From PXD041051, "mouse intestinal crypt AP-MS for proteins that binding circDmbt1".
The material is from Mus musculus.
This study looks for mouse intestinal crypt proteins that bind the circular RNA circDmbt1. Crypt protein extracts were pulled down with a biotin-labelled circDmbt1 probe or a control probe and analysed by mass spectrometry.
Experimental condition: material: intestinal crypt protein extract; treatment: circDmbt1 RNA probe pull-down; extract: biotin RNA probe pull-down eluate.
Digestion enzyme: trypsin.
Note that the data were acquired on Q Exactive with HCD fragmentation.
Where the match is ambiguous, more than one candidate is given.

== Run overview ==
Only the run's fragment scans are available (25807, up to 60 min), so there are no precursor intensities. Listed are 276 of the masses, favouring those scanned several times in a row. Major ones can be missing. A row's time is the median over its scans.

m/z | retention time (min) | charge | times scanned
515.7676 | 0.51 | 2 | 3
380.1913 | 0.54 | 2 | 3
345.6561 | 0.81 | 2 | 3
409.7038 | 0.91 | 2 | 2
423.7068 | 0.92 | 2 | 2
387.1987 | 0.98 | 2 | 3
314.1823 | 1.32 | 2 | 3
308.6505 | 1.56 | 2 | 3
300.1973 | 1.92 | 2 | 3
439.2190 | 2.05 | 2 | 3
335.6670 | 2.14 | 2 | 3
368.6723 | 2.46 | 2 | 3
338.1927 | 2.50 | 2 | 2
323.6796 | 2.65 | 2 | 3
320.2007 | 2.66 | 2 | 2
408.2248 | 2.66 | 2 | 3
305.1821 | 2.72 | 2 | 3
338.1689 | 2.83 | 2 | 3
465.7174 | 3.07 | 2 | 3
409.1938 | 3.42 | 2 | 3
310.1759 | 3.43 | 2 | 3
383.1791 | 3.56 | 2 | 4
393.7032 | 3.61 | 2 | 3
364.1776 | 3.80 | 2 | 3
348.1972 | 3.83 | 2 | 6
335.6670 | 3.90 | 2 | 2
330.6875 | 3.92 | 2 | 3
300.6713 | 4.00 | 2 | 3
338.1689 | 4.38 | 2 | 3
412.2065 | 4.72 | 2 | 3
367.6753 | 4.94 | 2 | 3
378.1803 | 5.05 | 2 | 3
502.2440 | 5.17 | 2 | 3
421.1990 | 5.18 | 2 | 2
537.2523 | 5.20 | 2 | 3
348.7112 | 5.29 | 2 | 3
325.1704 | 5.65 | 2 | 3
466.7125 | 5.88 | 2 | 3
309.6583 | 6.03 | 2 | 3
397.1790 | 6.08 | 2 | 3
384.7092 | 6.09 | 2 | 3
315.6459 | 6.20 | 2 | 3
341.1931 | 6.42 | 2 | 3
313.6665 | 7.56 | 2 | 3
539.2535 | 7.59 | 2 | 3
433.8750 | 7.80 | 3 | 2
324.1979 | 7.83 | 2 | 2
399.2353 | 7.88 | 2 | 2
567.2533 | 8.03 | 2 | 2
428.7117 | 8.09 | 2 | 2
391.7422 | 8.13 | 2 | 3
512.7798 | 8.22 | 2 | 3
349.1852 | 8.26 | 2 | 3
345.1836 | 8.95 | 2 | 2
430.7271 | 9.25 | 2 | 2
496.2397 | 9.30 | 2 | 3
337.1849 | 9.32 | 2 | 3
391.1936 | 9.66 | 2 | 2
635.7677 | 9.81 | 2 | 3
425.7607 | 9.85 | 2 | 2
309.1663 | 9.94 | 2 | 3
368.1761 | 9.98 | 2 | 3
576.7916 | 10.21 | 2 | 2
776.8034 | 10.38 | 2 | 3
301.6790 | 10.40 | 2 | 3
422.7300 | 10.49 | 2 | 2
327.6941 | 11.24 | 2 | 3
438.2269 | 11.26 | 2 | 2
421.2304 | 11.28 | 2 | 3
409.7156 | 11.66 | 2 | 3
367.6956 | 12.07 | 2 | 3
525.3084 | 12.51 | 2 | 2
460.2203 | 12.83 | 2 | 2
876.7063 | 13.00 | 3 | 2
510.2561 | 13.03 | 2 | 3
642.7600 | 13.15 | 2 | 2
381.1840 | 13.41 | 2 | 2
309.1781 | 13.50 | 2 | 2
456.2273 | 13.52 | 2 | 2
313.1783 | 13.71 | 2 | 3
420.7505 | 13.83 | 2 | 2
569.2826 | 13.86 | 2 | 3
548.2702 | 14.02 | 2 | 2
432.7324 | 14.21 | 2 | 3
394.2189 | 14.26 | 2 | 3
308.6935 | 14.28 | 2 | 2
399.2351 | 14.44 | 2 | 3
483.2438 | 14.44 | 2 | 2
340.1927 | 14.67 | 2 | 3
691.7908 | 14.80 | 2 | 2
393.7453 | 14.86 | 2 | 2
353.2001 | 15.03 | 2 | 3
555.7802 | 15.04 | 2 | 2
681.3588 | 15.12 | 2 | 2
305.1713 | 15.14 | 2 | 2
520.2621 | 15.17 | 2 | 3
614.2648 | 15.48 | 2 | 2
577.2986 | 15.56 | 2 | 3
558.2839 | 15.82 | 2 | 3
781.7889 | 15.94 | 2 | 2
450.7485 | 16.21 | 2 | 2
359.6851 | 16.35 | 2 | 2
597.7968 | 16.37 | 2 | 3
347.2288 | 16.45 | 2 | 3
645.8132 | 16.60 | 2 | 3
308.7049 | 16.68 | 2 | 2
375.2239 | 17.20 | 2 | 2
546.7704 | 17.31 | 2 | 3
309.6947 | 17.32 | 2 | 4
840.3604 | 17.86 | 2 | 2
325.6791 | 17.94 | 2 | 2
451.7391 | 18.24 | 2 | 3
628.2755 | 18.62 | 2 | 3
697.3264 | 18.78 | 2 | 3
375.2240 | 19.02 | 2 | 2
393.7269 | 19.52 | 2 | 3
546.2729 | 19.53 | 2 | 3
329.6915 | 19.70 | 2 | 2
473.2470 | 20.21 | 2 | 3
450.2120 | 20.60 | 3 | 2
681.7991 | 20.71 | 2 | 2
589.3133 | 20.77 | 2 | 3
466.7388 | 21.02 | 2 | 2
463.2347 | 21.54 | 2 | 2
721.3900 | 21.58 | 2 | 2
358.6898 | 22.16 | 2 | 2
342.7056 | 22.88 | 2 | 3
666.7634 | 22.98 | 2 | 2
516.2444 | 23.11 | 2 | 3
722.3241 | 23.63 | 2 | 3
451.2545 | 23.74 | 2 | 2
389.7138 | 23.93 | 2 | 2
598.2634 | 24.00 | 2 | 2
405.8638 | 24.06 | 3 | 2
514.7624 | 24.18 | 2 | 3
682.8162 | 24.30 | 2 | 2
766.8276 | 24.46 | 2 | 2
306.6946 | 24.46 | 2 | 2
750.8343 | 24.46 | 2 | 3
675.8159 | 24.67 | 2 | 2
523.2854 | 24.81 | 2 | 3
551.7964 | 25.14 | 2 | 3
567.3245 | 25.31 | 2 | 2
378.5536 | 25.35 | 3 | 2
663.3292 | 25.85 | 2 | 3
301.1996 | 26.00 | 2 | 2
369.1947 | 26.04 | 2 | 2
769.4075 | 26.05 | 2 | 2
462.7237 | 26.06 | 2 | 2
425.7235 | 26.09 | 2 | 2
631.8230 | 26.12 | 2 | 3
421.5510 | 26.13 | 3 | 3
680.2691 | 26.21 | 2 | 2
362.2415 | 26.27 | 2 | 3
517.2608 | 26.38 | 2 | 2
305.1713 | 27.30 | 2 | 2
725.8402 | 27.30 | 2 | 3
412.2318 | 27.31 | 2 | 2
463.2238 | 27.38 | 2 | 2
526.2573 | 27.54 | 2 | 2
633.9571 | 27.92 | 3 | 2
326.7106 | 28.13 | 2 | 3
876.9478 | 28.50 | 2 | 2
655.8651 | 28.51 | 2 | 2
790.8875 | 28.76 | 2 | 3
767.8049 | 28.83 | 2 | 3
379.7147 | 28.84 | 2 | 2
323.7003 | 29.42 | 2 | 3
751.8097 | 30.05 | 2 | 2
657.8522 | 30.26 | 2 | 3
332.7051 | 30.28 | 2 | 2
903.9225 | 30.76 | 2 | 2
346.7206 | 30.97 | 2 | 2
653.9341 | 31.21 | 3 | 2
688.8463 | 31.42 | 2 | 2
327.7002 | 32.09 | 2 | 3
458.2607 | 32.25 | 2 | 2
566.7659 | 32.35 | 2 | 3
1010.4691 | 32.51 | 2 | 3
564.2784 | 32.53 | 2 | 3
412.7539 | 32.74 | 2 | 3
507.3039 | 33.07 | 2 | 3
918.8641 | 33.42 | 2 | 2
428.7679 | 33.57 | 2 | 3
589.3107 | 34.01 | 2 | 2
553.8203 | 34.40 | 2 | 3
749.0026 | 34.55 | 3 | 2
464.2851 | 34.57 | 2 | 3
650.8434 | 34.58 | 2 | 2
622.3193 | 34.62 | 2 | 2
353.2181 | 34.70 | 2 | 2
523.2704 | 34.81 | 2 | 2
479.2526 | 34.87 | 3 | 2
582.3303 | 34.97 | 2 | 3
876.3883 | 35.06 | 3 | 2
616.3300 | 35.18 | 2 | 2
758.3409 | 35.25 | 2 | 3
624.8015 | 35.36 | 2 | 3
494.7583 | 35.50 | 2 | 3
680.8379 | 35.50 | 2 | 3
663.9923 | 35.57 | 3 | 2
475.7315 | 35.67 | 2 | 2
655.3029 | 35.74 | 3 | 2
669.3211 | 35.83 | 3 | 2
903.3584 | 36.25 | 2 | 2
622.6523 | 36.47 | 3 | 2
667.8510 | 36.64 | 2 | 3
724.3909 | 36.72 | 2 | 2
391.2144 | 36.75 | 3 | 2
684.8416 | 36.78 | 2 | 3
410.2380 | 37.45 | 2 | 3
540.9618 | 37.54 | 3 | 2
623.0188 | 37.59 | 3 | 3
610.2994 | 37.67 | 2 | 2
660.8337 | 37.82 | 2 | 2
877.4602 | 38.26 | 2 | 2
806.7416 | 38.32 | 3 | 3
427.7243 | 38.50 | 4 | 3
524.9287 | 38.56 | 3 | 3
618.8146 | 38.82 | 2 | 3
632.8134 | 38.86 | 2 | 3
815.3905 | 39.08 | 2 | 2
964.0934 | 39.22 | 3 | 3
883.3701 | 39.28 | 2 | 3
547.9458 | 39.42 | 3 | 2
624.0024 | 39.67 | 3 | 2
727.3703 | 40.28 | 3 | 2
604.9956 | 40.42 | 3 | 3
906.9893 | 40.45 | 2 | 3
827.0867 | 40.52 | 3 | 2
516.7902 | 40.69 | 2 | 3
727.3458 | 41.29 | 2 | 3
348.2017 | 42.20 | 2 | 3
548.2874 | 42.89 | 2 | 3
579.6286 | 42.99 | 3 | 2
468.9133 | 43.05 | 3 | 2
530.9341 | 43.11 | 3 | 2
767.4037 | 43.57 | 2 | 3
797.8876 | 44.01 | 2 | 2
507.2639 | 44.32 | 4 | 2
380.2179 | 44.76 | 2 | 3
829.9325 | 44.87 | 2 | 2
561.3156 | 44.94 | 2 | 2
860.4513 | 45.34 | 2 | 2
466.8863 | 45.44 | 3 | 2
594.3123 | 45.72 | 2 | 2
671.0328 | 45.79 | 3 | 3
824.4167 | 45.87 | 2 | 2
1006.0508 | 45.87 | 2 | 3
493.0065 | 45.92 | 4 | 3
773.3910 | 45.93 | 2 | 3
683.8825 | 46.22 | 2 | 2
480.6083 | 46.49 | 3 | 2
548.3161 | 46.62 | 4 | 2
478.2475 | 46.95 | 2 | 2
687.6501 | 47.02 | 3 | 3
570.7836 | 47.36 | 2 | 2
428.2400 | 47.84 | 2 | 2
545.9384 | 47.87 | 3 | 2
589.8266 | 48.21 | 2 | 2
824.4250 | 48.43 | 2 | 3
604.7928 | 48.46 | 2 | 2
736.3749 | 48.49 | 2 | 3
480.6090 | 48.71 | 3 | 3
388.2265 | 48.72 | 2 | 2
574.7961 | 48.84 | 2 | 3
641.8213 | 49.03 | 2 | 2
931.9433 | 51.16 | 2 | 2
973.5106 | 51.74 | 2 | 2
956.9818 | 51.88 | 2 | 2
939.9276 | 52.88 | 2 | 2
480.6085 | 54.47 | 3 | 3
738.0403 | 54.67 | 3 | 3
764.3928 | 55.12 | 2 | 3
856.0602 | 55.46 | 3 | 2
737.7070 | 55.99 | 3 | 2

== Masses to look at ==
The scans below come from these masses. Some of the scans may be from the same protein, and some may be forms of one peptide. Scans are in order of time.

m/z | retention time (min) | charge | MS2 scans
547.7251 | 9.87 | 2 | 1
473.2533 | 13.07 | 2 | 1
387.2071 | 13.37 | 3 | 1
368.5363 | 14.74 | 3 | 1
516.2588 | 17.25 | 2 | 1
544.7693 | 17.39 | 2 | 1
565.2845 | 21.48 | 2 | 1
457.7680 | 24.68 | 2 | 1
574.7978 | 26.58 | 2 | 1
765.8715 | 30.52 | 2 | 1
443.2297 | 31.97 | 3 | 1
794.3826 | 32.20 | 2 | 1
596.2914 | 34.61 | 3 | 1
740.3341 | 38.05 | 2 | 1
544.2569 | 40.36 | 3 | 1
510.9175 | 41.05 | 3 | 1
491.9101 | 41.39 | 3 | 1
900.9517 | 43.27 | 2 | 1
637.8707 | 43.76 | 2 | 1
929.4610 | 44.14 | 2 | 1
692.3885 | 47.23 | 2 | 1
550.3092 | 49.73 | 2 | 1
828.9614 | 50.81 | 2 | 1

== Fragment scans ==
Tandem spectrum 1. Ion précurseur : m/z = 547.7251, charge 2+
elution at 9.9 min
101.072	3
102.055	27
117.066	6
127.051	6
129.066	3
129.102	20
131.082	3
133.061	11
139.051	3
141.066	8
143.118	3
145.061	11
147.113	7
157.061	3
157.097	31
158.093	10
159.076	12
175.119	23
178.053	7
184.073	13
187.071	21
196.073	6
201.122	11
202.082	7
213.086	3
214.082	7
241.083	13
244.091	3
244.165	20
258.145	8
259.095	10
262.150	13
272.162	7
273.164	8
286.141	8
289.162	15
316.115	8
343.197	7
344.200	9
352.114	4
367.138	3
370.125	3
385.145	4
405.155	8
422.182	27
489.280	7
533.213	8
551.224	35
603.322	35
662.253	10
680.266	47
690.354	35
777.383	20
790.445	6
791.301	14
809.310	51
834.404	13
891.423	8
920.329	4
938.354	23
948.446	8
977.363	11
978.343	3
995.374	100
Fragment ions:
175.119: y1
262.150: y2
422.182: y3
551.224: y4
680.266: y5
809.310: y6
405.155: y6++
938.354: y7
995.374: y8
157.097: b2
286.141: b3
920.329: b8
158.093: y1-NH3
533.213: y4-H2O
662.253: y5-H2O
791.301: y6-H2O
977.363: y8-H2O
978.343: y8-NH3
129.102: a2
258.145: a3
159.076: internal-GE-CO
187.071: internal-GE
241.083: internal-EE-H2O
259.095: internal-EE
316.115: internal-GEE
102.055: Imm-E
Matches:
* VGEEEEC[+57.0215]SR (99%)
Protein: Myosin-14 (Myh14, Q6URW6)

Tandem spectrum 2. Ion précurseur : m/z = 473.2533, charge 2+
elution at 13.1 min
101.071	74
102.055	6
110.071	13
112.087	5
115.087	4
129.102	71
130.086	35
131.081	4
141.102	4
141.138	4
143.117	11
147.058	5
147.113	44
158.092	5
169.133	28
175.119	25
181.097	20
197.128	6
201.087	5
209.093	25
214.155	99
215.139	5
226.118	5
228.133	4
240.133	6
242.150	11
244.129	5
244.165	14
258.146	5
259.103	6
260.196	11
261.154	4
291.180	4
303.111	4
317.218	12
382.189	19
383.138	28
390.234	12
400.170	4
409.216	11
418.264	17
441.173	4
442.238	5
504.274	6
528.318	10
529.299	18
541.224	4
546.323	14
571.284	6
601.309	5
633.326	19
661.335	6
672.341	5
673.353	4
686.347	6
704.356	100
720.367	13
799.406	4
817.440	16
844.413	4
Fragment ions:
147.113: y1
390.234: y4
504.274: y5
633.326: y6
704.356: y7
817.440: y8
242.150: b2
129.102: y1-H2O
130.086: y1-NH3
244.129: y5-NH3++
686.347: y7-H2O
101.071: a1
214.155: a2
201.087: internal-AE
259.103: internal-NSG
102.055: Imm-E
Matches:
* [+57.0215]-ALAENSGVK (85%)
Protein: T-complex protein 1 subunit theta (Cct8, P42932)

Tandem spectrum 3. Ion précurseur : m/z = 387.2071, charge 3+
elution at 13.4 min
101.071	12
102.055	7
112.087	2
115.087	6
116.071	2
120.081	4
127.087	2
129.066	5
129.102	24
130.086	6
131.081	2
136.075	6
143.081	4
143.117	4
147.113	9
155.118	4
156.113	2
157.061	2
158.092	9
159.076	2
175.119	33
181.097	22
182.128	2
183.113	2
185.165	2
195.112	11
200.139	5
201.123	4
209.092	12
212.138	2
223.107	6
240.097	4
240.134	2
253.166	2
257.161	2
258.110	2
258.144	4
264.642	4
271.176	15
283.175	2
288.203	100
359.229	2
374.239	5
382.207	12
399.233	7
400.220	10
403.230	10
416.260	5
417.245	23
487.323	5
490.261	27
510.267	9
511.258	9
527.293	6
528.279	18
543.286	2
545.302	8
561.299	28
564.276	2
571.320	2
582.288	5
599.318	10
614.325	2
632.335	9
Fragment ions:
175.119: y1
288.203: y2
403.230: y3
490.261: y4
561.299: y5
632.335: y6
200.139: b2
271.176: b3
400.220: b4
528.279: b5
264.642: b5++
599.318: b6
158.092: y1-NH3
543.286: y5-H2O
614.325: y6-H2O
182.128: b2-H2O
183.113: b2-NH3
253.166: b3-H2O
127.087: b3-H2O++
382.207: b4-H2O
510.267: b5-H2O
582.288: b6-NH3
571.320: a6
115.087: internal-AA-CO
131.081: internal-AS-CO
143.081: internal-AA
159.076: internal-AS
240.097: internal-EQ-H2O
258.110: internal-EQ
101.071: Imm-Q
102.055: Imm-E
112.087: Imm-R-NH3
Matches:
* KAAEQAASDLR (99%)
Protein: Myosin-14 (Myh14, Q6URW6)

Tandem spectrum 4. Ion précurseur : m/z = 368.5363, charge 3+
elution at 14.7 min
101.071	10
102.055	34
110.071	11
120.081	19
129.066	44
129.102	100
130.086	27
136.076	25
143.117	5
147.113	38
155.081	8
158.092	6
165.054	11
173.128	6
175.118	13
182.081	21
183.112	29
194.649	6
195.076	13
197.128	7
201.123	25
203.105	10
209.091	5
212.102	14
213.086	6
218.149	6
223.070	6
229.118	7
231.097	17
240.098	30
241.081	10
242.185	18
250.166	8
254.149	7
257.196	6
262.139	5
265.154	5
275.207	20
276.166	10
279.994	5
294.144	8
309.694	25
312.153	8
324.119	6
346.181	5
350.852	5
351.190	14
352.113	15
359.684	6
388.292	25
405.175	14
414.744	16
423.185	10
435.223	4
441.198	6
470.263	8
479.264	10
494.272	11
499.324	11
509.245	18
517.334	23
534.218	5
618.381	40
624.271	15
Fragment ions:
147.113: y1
275.207: y2
388.292: y3
194.649: y3++
517.334: y4
618.381: y5
309.694: y5++
129.102: y1-H2O
130.086: y1-NH3
257.196: y2-H2O
499.324: y4-H2O
250.166: y4-H2O++
414.744: y7-H2O++
479.264: y8-NH3++
240.098: b2-H2O
241.081: b2-NH3
102.055: a1
101.071: Imm-Q
Matches:
* EQEVTELKK (99%)
Protein: Myosin-14 (Myh14, Q6URW6)

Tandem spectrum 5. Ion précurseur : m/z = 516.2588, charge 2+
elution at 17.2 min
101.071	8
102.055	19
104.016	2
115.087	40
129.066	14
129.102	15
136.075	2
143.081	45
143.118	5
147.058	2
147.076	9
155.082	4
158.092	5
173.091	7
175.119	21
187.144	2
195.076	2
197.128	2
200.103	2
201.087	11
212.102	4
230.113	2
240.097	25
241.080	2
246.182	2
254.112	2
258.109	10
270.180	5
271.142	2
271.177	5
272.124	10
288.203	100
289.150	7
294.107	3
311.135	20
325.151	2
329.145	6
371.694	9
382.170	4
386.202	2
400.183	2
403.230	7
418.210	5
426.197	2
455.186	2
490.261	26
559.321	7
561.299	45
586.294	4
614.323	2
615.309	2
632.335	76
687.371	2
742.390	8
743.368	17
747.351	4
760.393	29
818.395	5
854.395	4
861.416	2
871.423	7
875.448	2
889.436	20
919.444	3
Compared with scan 3, the neutral mass is about 128.10 Da lighter. The peaks in common include that scan's y1, y2, y3, y4, y5 and y6. Moved by the same mass: scan 3's b3 to 143.081 (b2 here), b4 to 272.124 (b3 here), b5 to 400.183 (b4 here).
Fragment ions:
175.119: y1
288.203: y2
403.230: y3
490.261: y4
561.299: y5
632.335: y6
760.393: y7
889.436: y8
143.081: b2
272.124: b3
400.183: b4
158.092: y1-NH3
271.177: y2-NH3
386.202: y3-NH3
614.323: y6-H2O
615.309: y6-NH3
742.390: y7-H2O
743.368: y7-NH3
371.694: y7-H2O++
871.423: y8-H2O
254.112: b3-H2O
382.170: b4-H2O
115.087: a2
173.091: internal-AE-CO
200.103: internal-QA
201.087: internal-AE
212.102: internal-AAS-H2O
230.113: internal-AAS
240.097: internal-EQ-H2O
258.109: internal-EQ
271.142: internal-QAA
311.135: internal-AEQ-H2O
329.145: internal-AEQ
101.071: Imm-Q
102.055: Imm-E
Matches:
* AAEQAASDLR (99%)
Protein: Myosin-14 (Myh14, Q6URW6)

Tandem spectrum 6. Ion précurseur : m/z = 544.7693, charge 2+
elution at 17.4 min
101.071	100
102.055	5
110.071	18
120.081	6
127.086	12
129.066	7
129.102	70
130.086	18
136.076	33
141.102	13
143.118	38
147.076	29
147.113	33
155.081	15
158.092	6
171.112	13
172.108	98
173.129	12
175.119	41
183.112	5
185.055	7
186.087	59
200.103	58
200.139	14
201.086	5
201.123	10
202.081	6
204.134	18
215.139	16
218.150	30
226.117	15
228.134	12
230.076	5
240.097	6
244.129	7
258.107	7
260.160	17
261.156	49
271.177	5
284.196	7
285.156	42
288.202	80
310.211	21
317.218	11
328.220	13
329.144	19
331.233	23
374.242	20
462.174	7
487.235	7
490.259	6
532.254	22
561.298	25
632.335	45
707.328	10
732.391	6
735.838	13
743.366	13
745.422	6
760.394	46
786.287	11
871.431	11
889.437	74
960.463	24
Compared with scan 5, this peptide measures about 57.02 Da heavier. The peaks in common include scan 5's y1, y2, y4, y5, y6, y7 and y8. Shifted by that mass: scan 5's b2 to 200.103, b3 to 329.144.
Fragment ions:
175.119: y1
288.202: y2
490.259: y4
561.298: y5
632.335: y6
760.394: y7
889.437: y8
129.066: b1
200.103: b2
329.144: b3
158.092: y1-NH3
271.177: y2-NH3
743.366: y7-NH3
871.431: y8-H2O
101.071: a1
172.108: a2
201.086: internal-AE
240.097: internal-EQ-H2O
258.107: internal-EQ
102.055: Imm-E
Matches:
* [+57.0215]-AAEQAASDLR (85%)
Protein: Myosin-14 (Myh14, Q6URW6)

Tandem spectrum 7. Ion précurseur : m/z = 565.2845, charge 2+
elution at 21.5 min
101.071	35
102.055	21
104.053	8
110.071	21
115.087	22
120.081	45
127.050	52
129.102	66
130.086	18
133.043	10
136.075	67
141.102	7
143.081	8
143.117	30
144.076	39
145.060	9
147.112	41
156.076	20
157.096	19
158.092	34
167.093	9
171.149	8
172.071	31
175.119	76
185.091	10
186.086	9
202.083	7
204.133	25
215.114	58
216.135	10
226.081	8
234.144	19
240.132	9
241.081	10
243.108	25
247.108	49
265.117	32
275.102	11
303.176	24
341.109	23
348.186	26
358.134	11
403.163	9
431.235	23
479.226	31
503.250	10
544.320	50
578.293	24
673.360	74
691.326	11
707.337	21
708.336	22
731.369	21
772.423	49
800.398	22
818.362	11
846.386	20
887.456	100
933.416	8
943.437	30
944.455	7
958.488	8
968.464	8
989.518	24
Fragment ions:
175.119: y1
303.176: y2
431.235: y3
544.320: y4
673.360: y5
772.423: y6
887.456: y7
958.488: y8
172.071: b1
243.108: b2
358.134: b3
158.092: y1-NH3
226.081: b2-NH3
341.109: b3-NH3
144.076: a1
215.114: a2
101.071: Imm-Q
102.055: Imm-E
Matches:
* [+57.0215]-NADVELQQR (80%)
Protein: AP-2 complex subunit alpha-1 (Ap2a1, P17426) (or a close relative), if the peptide is right

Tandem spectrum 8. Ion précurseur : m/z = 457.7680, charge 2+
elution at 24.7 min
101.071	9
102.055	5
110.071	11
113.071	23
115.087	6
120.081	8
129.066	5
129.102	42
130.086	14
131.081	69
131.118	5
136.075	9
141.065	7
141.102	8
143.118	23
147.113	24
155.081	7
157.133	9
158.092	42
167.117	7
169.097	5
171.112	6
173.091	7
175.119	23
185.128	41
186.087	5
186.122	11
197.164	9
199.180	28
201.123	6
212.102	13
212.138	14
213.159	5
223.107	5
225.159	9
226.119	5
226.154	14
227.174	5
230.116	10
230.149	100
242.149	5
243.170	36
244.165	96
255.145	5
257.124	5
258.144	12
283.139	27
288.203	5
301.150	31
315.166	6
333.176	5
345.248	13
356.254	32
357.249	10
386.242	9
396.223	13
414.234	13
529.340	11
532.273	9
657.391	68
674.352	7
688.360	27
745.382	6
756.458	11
Fragment ions:
147.113: y1
244.165: y2
357.249: y3
657.391: y7
756.458: y8
258.144: b2
315.166: b3
129.102: y1-H2O
130.086: y1-NH3
226.154: y2-H2O
131.081: a1
230.149: a2
301.150: internal-GATA
Matches:
* [+57.0215]-TVGATALPK (85%)
Protein: T-complex protein 1 subunit theta (Cct8, P42932)

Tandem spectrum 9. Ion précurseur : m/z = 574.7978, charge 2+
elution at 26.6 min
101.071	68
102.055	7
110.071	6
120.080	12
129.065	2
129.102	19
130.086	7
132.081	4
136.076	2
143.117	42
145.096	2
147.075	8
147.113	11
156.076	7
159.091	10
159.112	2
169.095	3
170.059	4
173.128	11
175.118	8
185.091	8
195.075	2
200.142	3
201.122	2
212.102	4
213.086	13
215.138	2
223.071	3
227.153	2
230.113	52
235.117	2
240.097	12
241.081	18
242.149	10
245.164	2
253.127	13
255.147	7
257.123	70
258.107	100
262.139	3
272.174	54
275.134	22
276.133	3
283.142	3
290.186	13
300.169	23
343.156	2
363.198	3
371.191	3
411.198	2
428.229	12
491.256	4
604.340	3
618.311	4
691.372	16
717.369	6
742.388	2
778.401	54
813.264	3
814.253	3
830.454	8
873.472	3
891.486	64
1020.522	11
Fragment ions:
175.118: y1
363.198: y3
491.256: y4
604.340: y5
691.372: y6
778.401: y7
891.486: y8
1020.522: y9
129.065: b1
258.107: b2
371.191: b3
873.472: y8-H2O
240.097: b2-H2O
101.071: a1
230.113: a2
173.128: internal-LS-CO
201.122: internal-LS
242.149: internal-LQ
102.055: Imm-E
Matches:
* [+57.0215]-AELSSLQTSR (50%)
* AE[+57.0215]LSSLQTSR (10%)
Protein: Myosin-14 (Myh14, Q6URW6), if the peptide is right

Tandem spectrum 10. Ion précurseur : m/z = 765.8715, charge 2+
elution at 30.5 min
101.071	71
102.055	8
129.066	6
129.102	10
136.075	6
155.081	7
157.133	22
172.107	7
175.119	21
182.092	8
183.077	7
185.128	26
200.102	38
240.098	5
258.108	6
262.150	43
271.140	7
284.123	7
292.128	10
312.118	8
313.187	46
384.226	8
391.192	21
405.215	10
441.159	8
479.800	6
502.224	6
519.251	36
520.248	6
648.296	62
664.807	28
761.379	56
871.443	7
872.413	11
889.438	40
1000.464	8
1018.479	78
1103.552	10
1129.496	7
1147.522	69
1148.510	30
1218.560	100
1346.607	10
Fragment ions:
175.119: y1
262.150: y2
391.192: y3
519.251: y4
648.296: y5
761.379: y6
889.438: y7
1018.479: y8
1147.522: y9
1218.560: y10
1346.607: y11
185.128: b2
313.187: b3
384.226: b4
502.224: y4-NH3
872.413: y7-NH3
1000.464: y8-H2O
664.807: y11-H2O++
157.133: a2
172.107: internal-AQ-CO
200.102: internal-AQ
240.098: internal-EQ-H2O
258.108: internal-EQ
271.140: internal-AQA
101.071: Imm-Q
102.055: Imm-E
Matches:
* LAQAEEQLEQESR (99%)
Protein: Myosin-14 (Myh14, Q6URW6)

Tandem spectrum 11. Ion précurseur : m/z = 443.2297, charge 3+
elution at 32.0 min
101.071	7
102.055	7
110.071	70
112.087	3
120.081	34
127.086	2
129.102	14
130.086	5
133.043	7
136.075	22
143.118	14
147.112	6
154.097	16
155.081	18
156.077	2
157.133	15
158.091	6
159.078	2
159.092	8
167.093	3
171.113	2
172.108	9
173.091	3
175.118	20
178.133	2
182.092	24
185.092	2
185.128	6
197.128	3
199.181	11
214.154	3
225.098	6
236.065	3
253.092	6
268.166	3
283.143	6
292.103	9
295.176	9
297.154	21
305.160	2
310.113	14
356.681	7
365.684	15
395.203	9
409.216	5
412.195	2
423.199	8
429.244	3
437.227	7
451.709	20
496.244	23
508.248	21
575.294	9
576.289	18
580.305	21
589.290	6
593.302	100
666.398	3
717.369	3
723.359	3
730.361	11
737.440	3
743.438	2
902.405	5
Fragment ions:
175.118: y1
409.216: y3
496.244: y4
593.302: y5
297.154: y5++
730.361: y6
365.684: y6++
423.199: y7++
902.405: y8
451.709: y8++
508.248: y9++
158.091: y1-NH3
305.160: y2-NH3
575.294: y5-H2O
356.681: y6-H2O++
182.092: b2-H2O
295.176: b3-H2O
580.305: b6-H2O
717.369: b7-H2O
101.071: a1
172.108: a2
437.227: prec-H2O+++
143.118: internal-LG-CO
157.133: internal-AI-CO
171.113: internal-LG
185.092: internal-PS
185.128: internal-AI
225.098: internal-DH-CO
253.092: internal-DH
310.113: internal-GDH
110.071: Imm-H
112.087: Imm-R-NH3
120.081: Imm-F
Matches:
* QAILGDHPSSFR (99%)
Protein: Heterogeneous nuclear ribonucleoprotein L-like (Hnrnpll, Q921F4)

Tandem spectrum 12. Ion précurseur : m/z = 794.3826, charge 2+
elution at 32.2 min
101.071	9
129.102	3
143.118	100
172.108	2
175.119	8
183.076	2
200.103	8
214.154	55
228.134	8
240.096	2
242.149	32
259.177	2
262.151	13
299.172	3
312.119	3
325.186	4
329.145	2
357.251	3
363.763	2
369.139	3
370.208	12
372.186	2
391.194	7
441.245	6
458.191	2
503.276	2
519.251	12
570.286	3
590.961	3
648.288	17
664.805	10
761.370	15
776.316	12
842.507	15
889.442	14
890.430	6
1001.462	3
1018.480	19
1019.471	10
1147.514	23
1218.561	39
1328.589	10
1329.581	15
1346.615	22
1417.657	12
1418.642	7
Relative to scan 10, this peptide measures about 57.02 Da heavier. Shared peaks include that scan's y4, y5, y6, y7, y8, y9, y10 and y11. Shifted by that mass: scan 10's b2 to 242.149, b3 to 370.208, b4 to 441.245.
Fragment ions:
175.119: y1
262.151: y2
391.194: y3
519.251: y4
648.288: y5
761.370: y6
889.442: y7
1018.480: y8
1147.514: y9
1218.561: y10
1346.615: y11
1417.657: y12
242.149: b2
370.208: b3
441.245: b4
570.286: b5
372.186: y6-H2O++
1001.462: y8-NH3
1329.581: y11-NH3
664.805: y11-H2O++
143.118: a1
214.154: a2
172.108: internal-AQ-CO
200.103: internal-AQ
329.145: internal-QAE
458.191: internal-QAEE
101.071: Imm-Q
Matches:
* [+57.0215]-LAQAEEQLEQESR (80%)
Protein: Myosin-14 (Myh14, Q6URW6), if the peptide is right

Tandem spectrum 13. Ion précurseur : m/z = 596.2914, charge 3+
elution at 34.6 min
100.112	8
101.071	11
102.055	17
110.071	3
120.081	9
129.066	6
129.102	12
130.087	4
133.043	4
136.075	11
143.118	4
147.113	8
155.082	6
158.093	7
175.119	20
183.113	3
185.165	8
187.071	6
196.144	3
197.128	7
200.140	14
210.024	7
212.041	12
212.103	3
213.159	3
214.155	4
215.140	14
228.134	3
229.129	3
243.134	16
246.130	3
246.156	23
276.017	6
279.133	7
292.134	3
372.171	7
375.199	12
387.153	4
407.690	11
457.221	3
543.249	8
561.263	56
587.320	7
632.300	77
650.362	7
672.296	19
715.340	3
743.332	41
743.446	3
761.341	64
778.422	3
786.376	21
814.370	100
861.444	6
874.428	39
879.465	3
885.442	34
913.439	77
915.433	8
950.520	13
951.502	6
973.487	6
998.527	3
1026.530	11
Fragment ions:
175.119: y1
246.156: y2
375.199: y3
561.263: y5
632.300: y6
761.341: y7
874.428: y8
543.249: b4
672.296: b5
743.332: b6
372.171: b6++
814.370: b7
407.690: b7++
913.439: b8
457.221: b8++
1026.530: b9
158.093: y1-NH3
229.129: y2-NH3
715.340: a6
786.376: a7
885.442: a8
998.527: a9
129.066: internal-AG
185.165: internal-VL-CO
187.071: internal-GE
213.159: internal-VL
215.140: internal-LE-CO
243.134: internal-LE
387.153: internal-QEE
101.071: Imm-Q
102.055: Imm-E
Matches:
* RQEEEAAVLEAGEEAR (99%)
Protein: Myosin-14 (Myh14, Q6URW6)

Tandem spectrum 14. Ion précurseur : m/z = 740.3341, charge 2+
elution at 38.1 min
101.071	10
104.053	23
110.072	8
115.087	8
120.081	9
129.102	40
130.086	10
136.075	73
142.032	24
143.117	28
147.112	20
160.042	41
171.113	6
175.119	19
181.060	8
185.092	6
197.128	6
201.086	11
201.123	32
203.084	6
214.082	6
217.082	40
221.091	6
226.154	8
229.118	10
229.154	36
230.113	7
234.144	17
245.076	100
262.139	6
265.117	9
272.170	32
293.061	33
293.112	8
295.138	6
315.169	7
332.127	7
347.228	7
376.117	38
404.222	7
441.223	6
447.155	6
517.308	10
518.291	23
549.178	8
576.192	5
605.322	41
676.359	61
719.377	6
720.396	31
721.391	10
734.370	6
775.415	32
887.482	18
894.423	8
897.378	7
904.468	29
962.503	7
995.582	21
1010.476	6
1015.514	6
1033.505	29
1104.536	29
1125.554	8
Fragment ions:
147.112: y1
234.144: y2
347.228: y3
518.291: y5
605.322: y6
676.359: y7
904.468: y9
1033.505: y10
1104.536: y11
245.076: b2
376.117: b3
447.155: b4
576.192: b5
129.102: y1-H2O
130.086: y1-NH3
217.082: a2
143.117: internal-VA-CO
171.113: internal-VA
201.086: internal-AE
201.123: internal-LS
203.084: internal-MA
229.118: internal-EV
332.127: internal-EMA
104.053: Imm-M
Matches:
* DEMAEEVASGNLSK (99%)
Protein: Myosin-14 (Myh14, Q6URW6)

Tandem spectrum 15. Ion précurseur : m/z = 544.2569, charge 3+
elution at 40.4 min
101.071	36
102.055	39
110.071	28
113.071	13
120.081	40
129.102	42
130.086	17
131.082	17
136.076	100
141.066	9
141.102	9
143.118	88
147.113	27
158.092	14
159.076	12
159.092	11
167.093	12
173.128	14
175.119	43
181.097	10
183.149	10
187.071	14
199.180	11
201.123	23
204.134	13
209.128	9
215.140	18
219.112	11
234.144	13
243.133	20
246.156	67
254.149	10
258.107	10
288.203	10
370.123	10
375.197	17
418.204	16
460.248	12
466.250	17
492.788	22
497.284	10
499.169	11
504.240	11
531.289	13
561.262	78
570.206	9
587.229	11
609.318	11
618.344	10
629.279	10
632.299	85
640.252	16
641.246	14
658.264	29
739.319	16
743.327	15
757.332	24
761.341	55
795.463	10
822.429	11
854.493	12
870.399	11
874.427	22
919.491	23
Against scan 13, this peptide measures about 156.10 Da lighter. The peaks in common include scan 13's y1, y2, y3, y5, y6, y7 and y8. Moved by the same mass: scan 13's b6 to 587.229 (b5 here), b7 to 658.264 (b6 here), b8 to 757.332 (b7 here).
Fragment ions:
175.119: y1
246.156: y2
375.197: y3
504.240: y4
561.262: y5
632.299: y6
761.341: y7
874.427: y8
258.107: b2
587.229: b5
658.264: b6
757.332: b7
158.092: y1-NH3
743.327: y7-H2O
370.123: b3-NH3
499.169: b4-NH3
570.206: b5-NH3
640.252: b6-H2O
641.246: b6-NH3
739.319: b7-H2O
101.071: a1
159.076: internal-GE-CO
187.071: internal-GE
215.140: internal-LE-CO
243.133: internal-LE
102.055: Imm-E
Matches:
* QEEEAAVLEAGEEAR (99%)
Protein: Myosin-14 (Myh14, Q6URW6)

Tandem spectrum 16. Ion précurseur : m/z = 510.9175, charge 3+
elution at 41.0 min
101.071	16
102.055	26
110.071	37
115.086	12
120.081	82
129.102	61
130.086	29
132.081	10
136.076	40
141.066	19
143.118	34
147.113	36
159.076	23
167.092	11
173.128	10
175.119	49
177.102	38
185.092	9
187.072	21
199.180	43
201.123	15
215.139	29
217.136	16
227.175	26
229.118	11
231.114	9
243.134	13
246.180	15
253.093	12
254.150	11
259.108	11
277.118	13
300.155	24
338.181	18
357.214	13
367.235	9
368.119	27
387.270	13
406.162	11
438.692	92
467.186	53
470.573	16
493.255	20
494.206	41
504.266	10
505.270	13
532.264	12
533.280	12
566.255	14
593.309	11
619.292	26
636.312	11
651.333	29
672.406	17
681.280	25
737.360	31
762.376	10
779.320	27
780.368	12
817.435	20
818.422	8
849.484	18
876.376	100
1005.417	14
Fragment ions:
175.119: y1
338.181: y2
532.264: y3
619.292: y4
779.320: y5
876.376: y6
438.692: y6++
1005.417: y7
187.072: b2
300.155: b3
494.206: y7-H2O++
159.076: a2
102.055: Imm-E
110.071: Imm-H
136.076: Imm-Y
Matches:
* ADLLLEPC[+57.0215]SH[+57.0215]YR (90%)
Protein: Myosin-14 (Myh14, Q6URW6)

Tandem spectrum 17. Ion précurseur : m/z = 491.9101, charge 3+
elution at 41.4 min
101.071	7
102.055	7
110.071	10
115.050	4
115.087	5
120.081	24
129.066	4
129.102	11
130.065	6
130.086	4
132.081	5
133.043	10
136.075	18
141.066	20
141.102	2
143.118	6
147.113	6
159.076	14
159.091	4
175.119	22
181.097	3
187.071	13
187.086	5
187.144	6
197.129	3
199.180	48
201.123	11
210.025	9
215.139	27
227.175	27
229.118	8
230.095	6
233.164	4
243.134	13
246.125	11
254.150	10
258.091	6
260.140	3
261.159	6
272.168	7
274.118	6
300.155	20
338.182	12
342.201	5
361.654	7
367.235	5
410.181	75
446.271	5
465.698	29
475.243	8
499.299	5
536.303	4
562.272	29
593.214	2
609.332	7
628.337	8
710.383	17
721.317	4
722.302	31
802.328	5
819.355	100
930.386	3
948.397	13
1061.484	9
Relative to scan 16, the neutral mass is about 57.02 Da lighter. Shared peaks include that scan's b2, b3, y1 and y2. Shifted by that mass, divided by the ion's charge: that scan's y3 to 475.243, y4 to 562.272, y5 to 722.302, y6 to 819.355, y6++ to 410.181.
Fragment ions:
175.119: y1
338.182: y2
475.243: y3
562.272: y4
722.302: y5
361.654: y5++
819.355: y6
410.181: y6++
948.397: y7
1061.484: y8
187.071: b2
300.155: b3
802.328: y6-NH3
930.386: y7-H2O
465.698: y7-H2O++
159.076: a2
199.180: internal-LL-CO
201.123: internal-DL-CO
215.139: internal-LE-CO
227.175: internal-LL
229.118: internal-DL
230.095: internal-PC[+57.0215]-CO
243.134: internal-LE
258.091: internal-PC[+57.0215]
342.201: internal-DLL
102.055: Imm-E
110.071: Imm-H
133.043: Imm-C(cam)
136.075: Imm-Y
Matches:
* ADLLLEPC[+57.0215]SHYR (99%)
Protein: Myosin-14 (Myh14, Q6URW6)

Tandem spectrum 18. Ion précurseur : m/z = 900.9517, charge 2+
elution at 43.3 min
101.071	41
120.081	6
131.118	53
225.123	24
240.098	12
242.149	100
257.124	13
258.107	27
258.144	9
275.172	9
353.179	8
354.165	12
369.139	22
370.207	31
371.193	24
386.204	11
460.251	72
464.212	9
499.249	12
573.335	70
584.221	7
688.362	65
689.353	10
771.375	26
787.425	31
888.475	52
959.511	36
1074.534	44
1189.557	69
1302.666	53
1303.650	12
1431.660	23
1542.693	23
Fragment ions:
275.172: y2
460.251: y4
573.335: y5
688.362: y6
787.425: y7
888.475: y8
959.511: y9
1074.534: y10
1189.557: y11
1302.666: y12
242.149: b2
370.207: b3
499.249: b4
258.144: y2-NH3
386.204: y3-NH3
771.375: y14-H2O++
225.123: b2-NH3
353.179: b3-NH3
240.098: internal-QE-H2O
257.124: internal-QQ
258.107: internal-QE
371.193: internal-QEL
101.071: Imm-Q
Matches:
* LQQELDDATVDLGQQK (99%)
Protein: Myosin-14 (Myh14, Q6URW6)

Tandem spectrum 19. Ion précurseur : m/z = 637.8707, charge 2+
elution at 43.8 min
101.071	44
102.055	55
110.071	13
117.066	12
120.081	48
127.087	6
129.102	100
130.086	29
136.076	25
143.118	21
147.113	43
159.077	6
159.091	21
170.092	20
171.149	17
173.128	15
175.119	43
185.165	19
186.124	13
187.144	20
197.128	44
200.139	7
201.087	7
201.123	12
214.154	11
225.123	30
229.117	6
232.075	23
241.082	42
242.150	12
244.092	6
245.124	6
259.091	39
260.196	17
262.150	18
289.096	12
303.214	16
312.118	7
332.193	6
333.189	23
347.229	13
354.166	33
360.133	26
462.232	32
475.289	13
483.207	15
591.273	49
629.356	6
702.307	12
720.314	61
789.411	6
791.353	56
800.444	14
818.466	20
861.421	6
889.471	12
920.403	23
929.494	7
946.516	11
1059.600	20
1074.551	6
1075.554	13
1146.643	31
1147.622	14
Fragment ions:
147.113: y1
260.196: y2
347.229: y3
475.289: y4
818.466: y7
946.516: y8
1059.600: y9
1146.643: y10
800.444: b7
129.102: y1-H2O
130.086: y1-NH3
929.494: y8-NH3
629.356: prec-NH3++
101.071: Imm-Q
102.055: Imm-E
Matches:
* KSLQETIQSLK (99%)
Protein: Transmembrane protein 214 (Tmem214, Q8BM55)

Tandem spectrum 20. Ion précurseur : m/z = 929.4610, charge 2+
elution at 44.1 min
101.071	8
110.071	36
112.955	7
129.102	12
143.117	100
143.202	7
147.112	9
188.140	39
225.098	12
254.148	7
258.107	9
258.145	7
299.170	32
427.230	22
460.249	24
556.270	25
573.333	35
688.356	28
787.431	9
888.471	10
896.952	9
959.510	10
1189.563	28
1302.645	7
Compared with scan 18, the neutral mass is about 57.02 Da heavier. The peaks in common include scan 18's y4, y5, y6, y7, y8, y9, y11 and y12. Shifted by that mass: that scan's b2 to 299.170, b3 to 427.230, b4 to 556.270.
Fragment ions:
147.112: y1
460.249: y4
573.333: y5
688.356: y6
787.431: y7
888.471: y8
959.510: y9
1189.563: y11
1302.645: y12
299.170: b2
427.230: b3
556.270: b4
129.102: y1-H2O
258.145: y2-NH3
143.117: a1
258.107: internal-QE
101.071: Imm-Q
Matches:
* [+57.0215]-LQQELDDATVDLGQQK (70%)
Protein: Myosin-14 (Myh14, Q6URW6), if the peptide is right

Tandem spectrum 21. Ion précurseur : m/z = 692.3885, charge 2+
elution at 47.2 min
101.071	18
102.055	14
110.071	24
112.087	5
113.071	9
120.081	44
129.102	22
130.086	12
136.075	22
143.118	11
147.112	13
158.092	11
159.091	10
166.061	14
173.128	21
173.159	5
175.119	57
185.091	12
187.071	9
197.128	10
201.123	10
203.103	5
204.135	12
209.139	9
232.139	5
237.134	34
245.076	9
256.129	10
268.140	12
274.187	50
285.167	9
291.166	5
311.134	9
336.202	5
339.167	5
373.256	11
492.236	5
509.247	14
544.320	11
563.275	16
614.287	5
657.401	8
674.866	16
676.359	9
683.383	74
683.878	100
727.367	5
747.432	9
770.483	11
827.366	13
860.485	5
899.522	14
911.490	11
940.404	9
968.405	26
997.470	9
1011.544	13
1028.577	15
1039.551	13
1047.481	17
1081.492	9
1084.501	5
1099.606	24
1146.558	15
Fragment ions:
175.119: y1
232.139: y2
544.320: y5
657.401: y6
770.483: y7
899.522: y8
1028.577: y9
1099.606: y10
285.167: b2
614.287: b5
727.367: b6
911.490: b8
1039.551: b9
158.092: y1-NH3
1011.544: y9-NH3
268.140: b2-NH3
101.071: a1
683.383: prec-H2O++
683.878: prec-NH3++
102.055: Imm-E
112.087: Imm-R-NH3
Matches:
* QRAEELLAQLGR (99%)
Protein: Myosin-14 (Myh14, Q6URW6)

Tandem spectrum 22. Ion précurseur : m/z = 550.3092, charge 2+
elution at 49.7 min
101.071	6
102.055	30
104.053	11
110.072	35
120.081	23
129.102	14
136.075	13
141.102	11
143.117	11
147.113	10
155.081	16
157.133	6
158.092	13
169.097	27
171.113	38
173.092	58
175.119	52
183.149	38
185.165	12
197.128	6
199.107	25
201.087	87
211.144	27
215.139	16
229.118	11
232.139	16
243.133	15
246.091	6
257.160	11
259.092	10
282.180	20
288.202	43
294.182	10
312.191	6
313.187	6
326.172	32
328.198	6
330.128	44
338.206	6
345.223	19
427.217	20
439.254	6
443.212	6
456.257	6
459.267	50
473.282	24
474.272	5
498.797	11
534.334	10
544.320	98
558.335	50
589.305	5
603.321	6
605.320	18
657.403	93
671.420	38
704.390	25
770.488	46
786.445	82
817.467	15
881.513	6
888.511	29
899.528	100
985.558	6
Compared with scan 21, the neutral mass is about 284.16 Da lighter. Recurring here: that scan's y1, y2, y5, y6, y7 and y8. Shifted by that mass: that scan's b5 to 330.128 (b3 here), b6 to 443.212 (b4 here).
Fragment ions:
175.119: y1
232.139: y2
345.223: y3
473.282: y4
544.320: y5
657.403: y6
770.488: y7
899.528: y8
201.087: b2
330.128: b3
443.212: b4
158.092: y1-NH3
328.198: y3-NH3
456.257: y4-NH3
881.513: y8-H2O
173.092: a2
143.117: internal-LG-CO
171.113: internal-LG
215.139: internal-EL-CO
243.133: internal-EL
259.092: internal-EE
313.187: internal-LAQ
101.071: Imm-Q
102.055: Imm-E
Matches:
* AEELLAQLGR (99%)
Protein: Myosin-14 (Myh14, Q6URW6)
Probable second peptide in the scan: TPLDLVGGAVR (2+, m/z 549.32): b2 199.107, b3 312.191, b4 427.217, y5 459.267, y6 558.335, y7 671.420, y8 786.445

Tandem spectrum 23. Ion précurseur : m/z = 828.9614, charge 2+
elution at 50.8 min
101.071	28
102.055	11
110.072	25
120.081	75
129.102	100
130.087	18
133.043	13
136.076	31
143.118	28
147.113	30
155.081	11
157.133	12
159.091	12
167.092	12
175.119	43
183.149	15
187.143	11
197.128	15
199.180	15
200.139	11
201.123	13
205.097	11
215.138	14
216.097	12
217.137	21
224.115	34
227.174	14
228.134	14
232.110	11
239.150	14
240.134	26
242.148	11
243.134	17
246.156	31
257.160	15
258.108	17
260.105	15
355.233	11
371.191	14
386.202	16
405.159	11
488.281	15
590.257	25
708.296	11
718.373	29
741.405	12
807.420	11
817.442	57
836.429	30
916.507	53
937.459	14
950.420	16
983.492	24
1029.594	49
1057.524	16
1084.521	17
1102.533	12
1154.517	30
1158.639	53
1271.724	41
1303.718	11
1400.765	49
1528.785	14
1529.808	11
Fragment ions:
175.119: y1
246.156: y2
488.281: y4
718.373: y6
817.442: y7
916.507: y8
1029.594: y9
1158.639: y10
1271.724: y11
1400.765: y12
257.160: b2
386.202: b3
741.405: b6
239.150: b2-H2O
240.134: b2-NH3
371.191: internal-QEL
101.071: Imm-Q
102.055: Imm-E
Matches:
* KQELELVVTELEAR (99%)
Protein: Myosin-14 (Myh14, Q6URW6)

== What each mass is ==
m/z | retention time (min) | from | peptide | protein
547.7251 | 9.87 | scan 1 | VGEEEEC[+57.0215]SR | Myh14
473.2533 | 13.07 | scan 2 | [+57.0215]-ALAENSGVK | Cct8
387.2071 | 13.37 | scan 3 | KAAEQAASDLR | Myh14
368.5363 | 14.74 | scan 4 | EQEVTELKK | Myh14
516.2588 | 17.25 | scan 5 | AAEQAASDLR | Myh14
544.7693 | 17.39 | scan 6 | [+57.0215]-AAEQAASDLR | Myh14
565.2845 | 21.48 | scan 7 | [+57.0215]-NADVELQQR (uncertain) | Ap2a1 (or a close relative), if the peptide is right
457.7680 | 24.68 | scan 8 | [+57.0215]-TVGATALPK | Cct8
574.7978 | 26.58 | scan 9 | [+57.0215]-AELSSLQTSR (uncertain) | Myh14, if the peptide is right
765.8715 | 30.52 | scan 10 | LAQAEEQLEQESR | Myh14
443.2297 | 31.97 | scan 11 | QAILGDHPSSFR | Hnrnpll
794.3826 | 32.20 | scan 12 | [+57.0215]-LAQAEEQLEQESR (uncertain) | Myh14, if the peptide is right
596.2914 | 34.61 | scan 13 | RQEEEAAVLEAGEEAR | Myh14
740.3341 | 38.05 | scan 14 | DEMAEEVASGNLSK | Myh14
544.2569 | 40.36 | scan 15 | QEEEAAVLEAGEEAR | Myh14
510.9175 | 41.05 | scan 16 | ADLLLEPC[+57.0215]SH[+57.0215]YR | Myh14
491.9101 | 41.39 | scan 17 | ADLLLEPC[+57.0215]SHYR | Myh14
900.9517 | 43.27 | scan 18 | LQQELDDATVDLGQQK | Myh14
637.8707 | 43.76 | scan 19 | KSLQETIQSLK | Tmem214
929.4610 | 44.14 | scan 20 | [+57.0215]-LQQELDDATVDLGQQK (uncertain) | Myh14, if the peptide is right
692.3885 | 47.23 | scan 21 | QRAEELLAQLGR | Myh14
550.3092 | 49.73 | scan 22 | AEELLAQLGR | Myh14
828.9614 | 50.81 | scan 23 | KQELELVVTELEAR | Myh14

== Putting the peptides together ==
- Scans 1, 3, 4, 5, 6, 10, 13, 14, 15, 16, 17, 18, 21, 22 and 23: 13 peptides of Myosin-14 (Myh14, Q6URW6). These scans cover residues 321-332, 938-960, 1097-1108, 1194-1202, 1400-1415, 1446-1461, 1556-1566, 1732-1745 and 1844-1856 of its 2000 residues. Scans 9, 12 and 20 may belong here too.
- Scans 2 and 8: 2 peptides of T-complex protein 1 subunit theta (Cct8, P42932). These scans cover residues 327-335 and 451-459 of its 548 residues.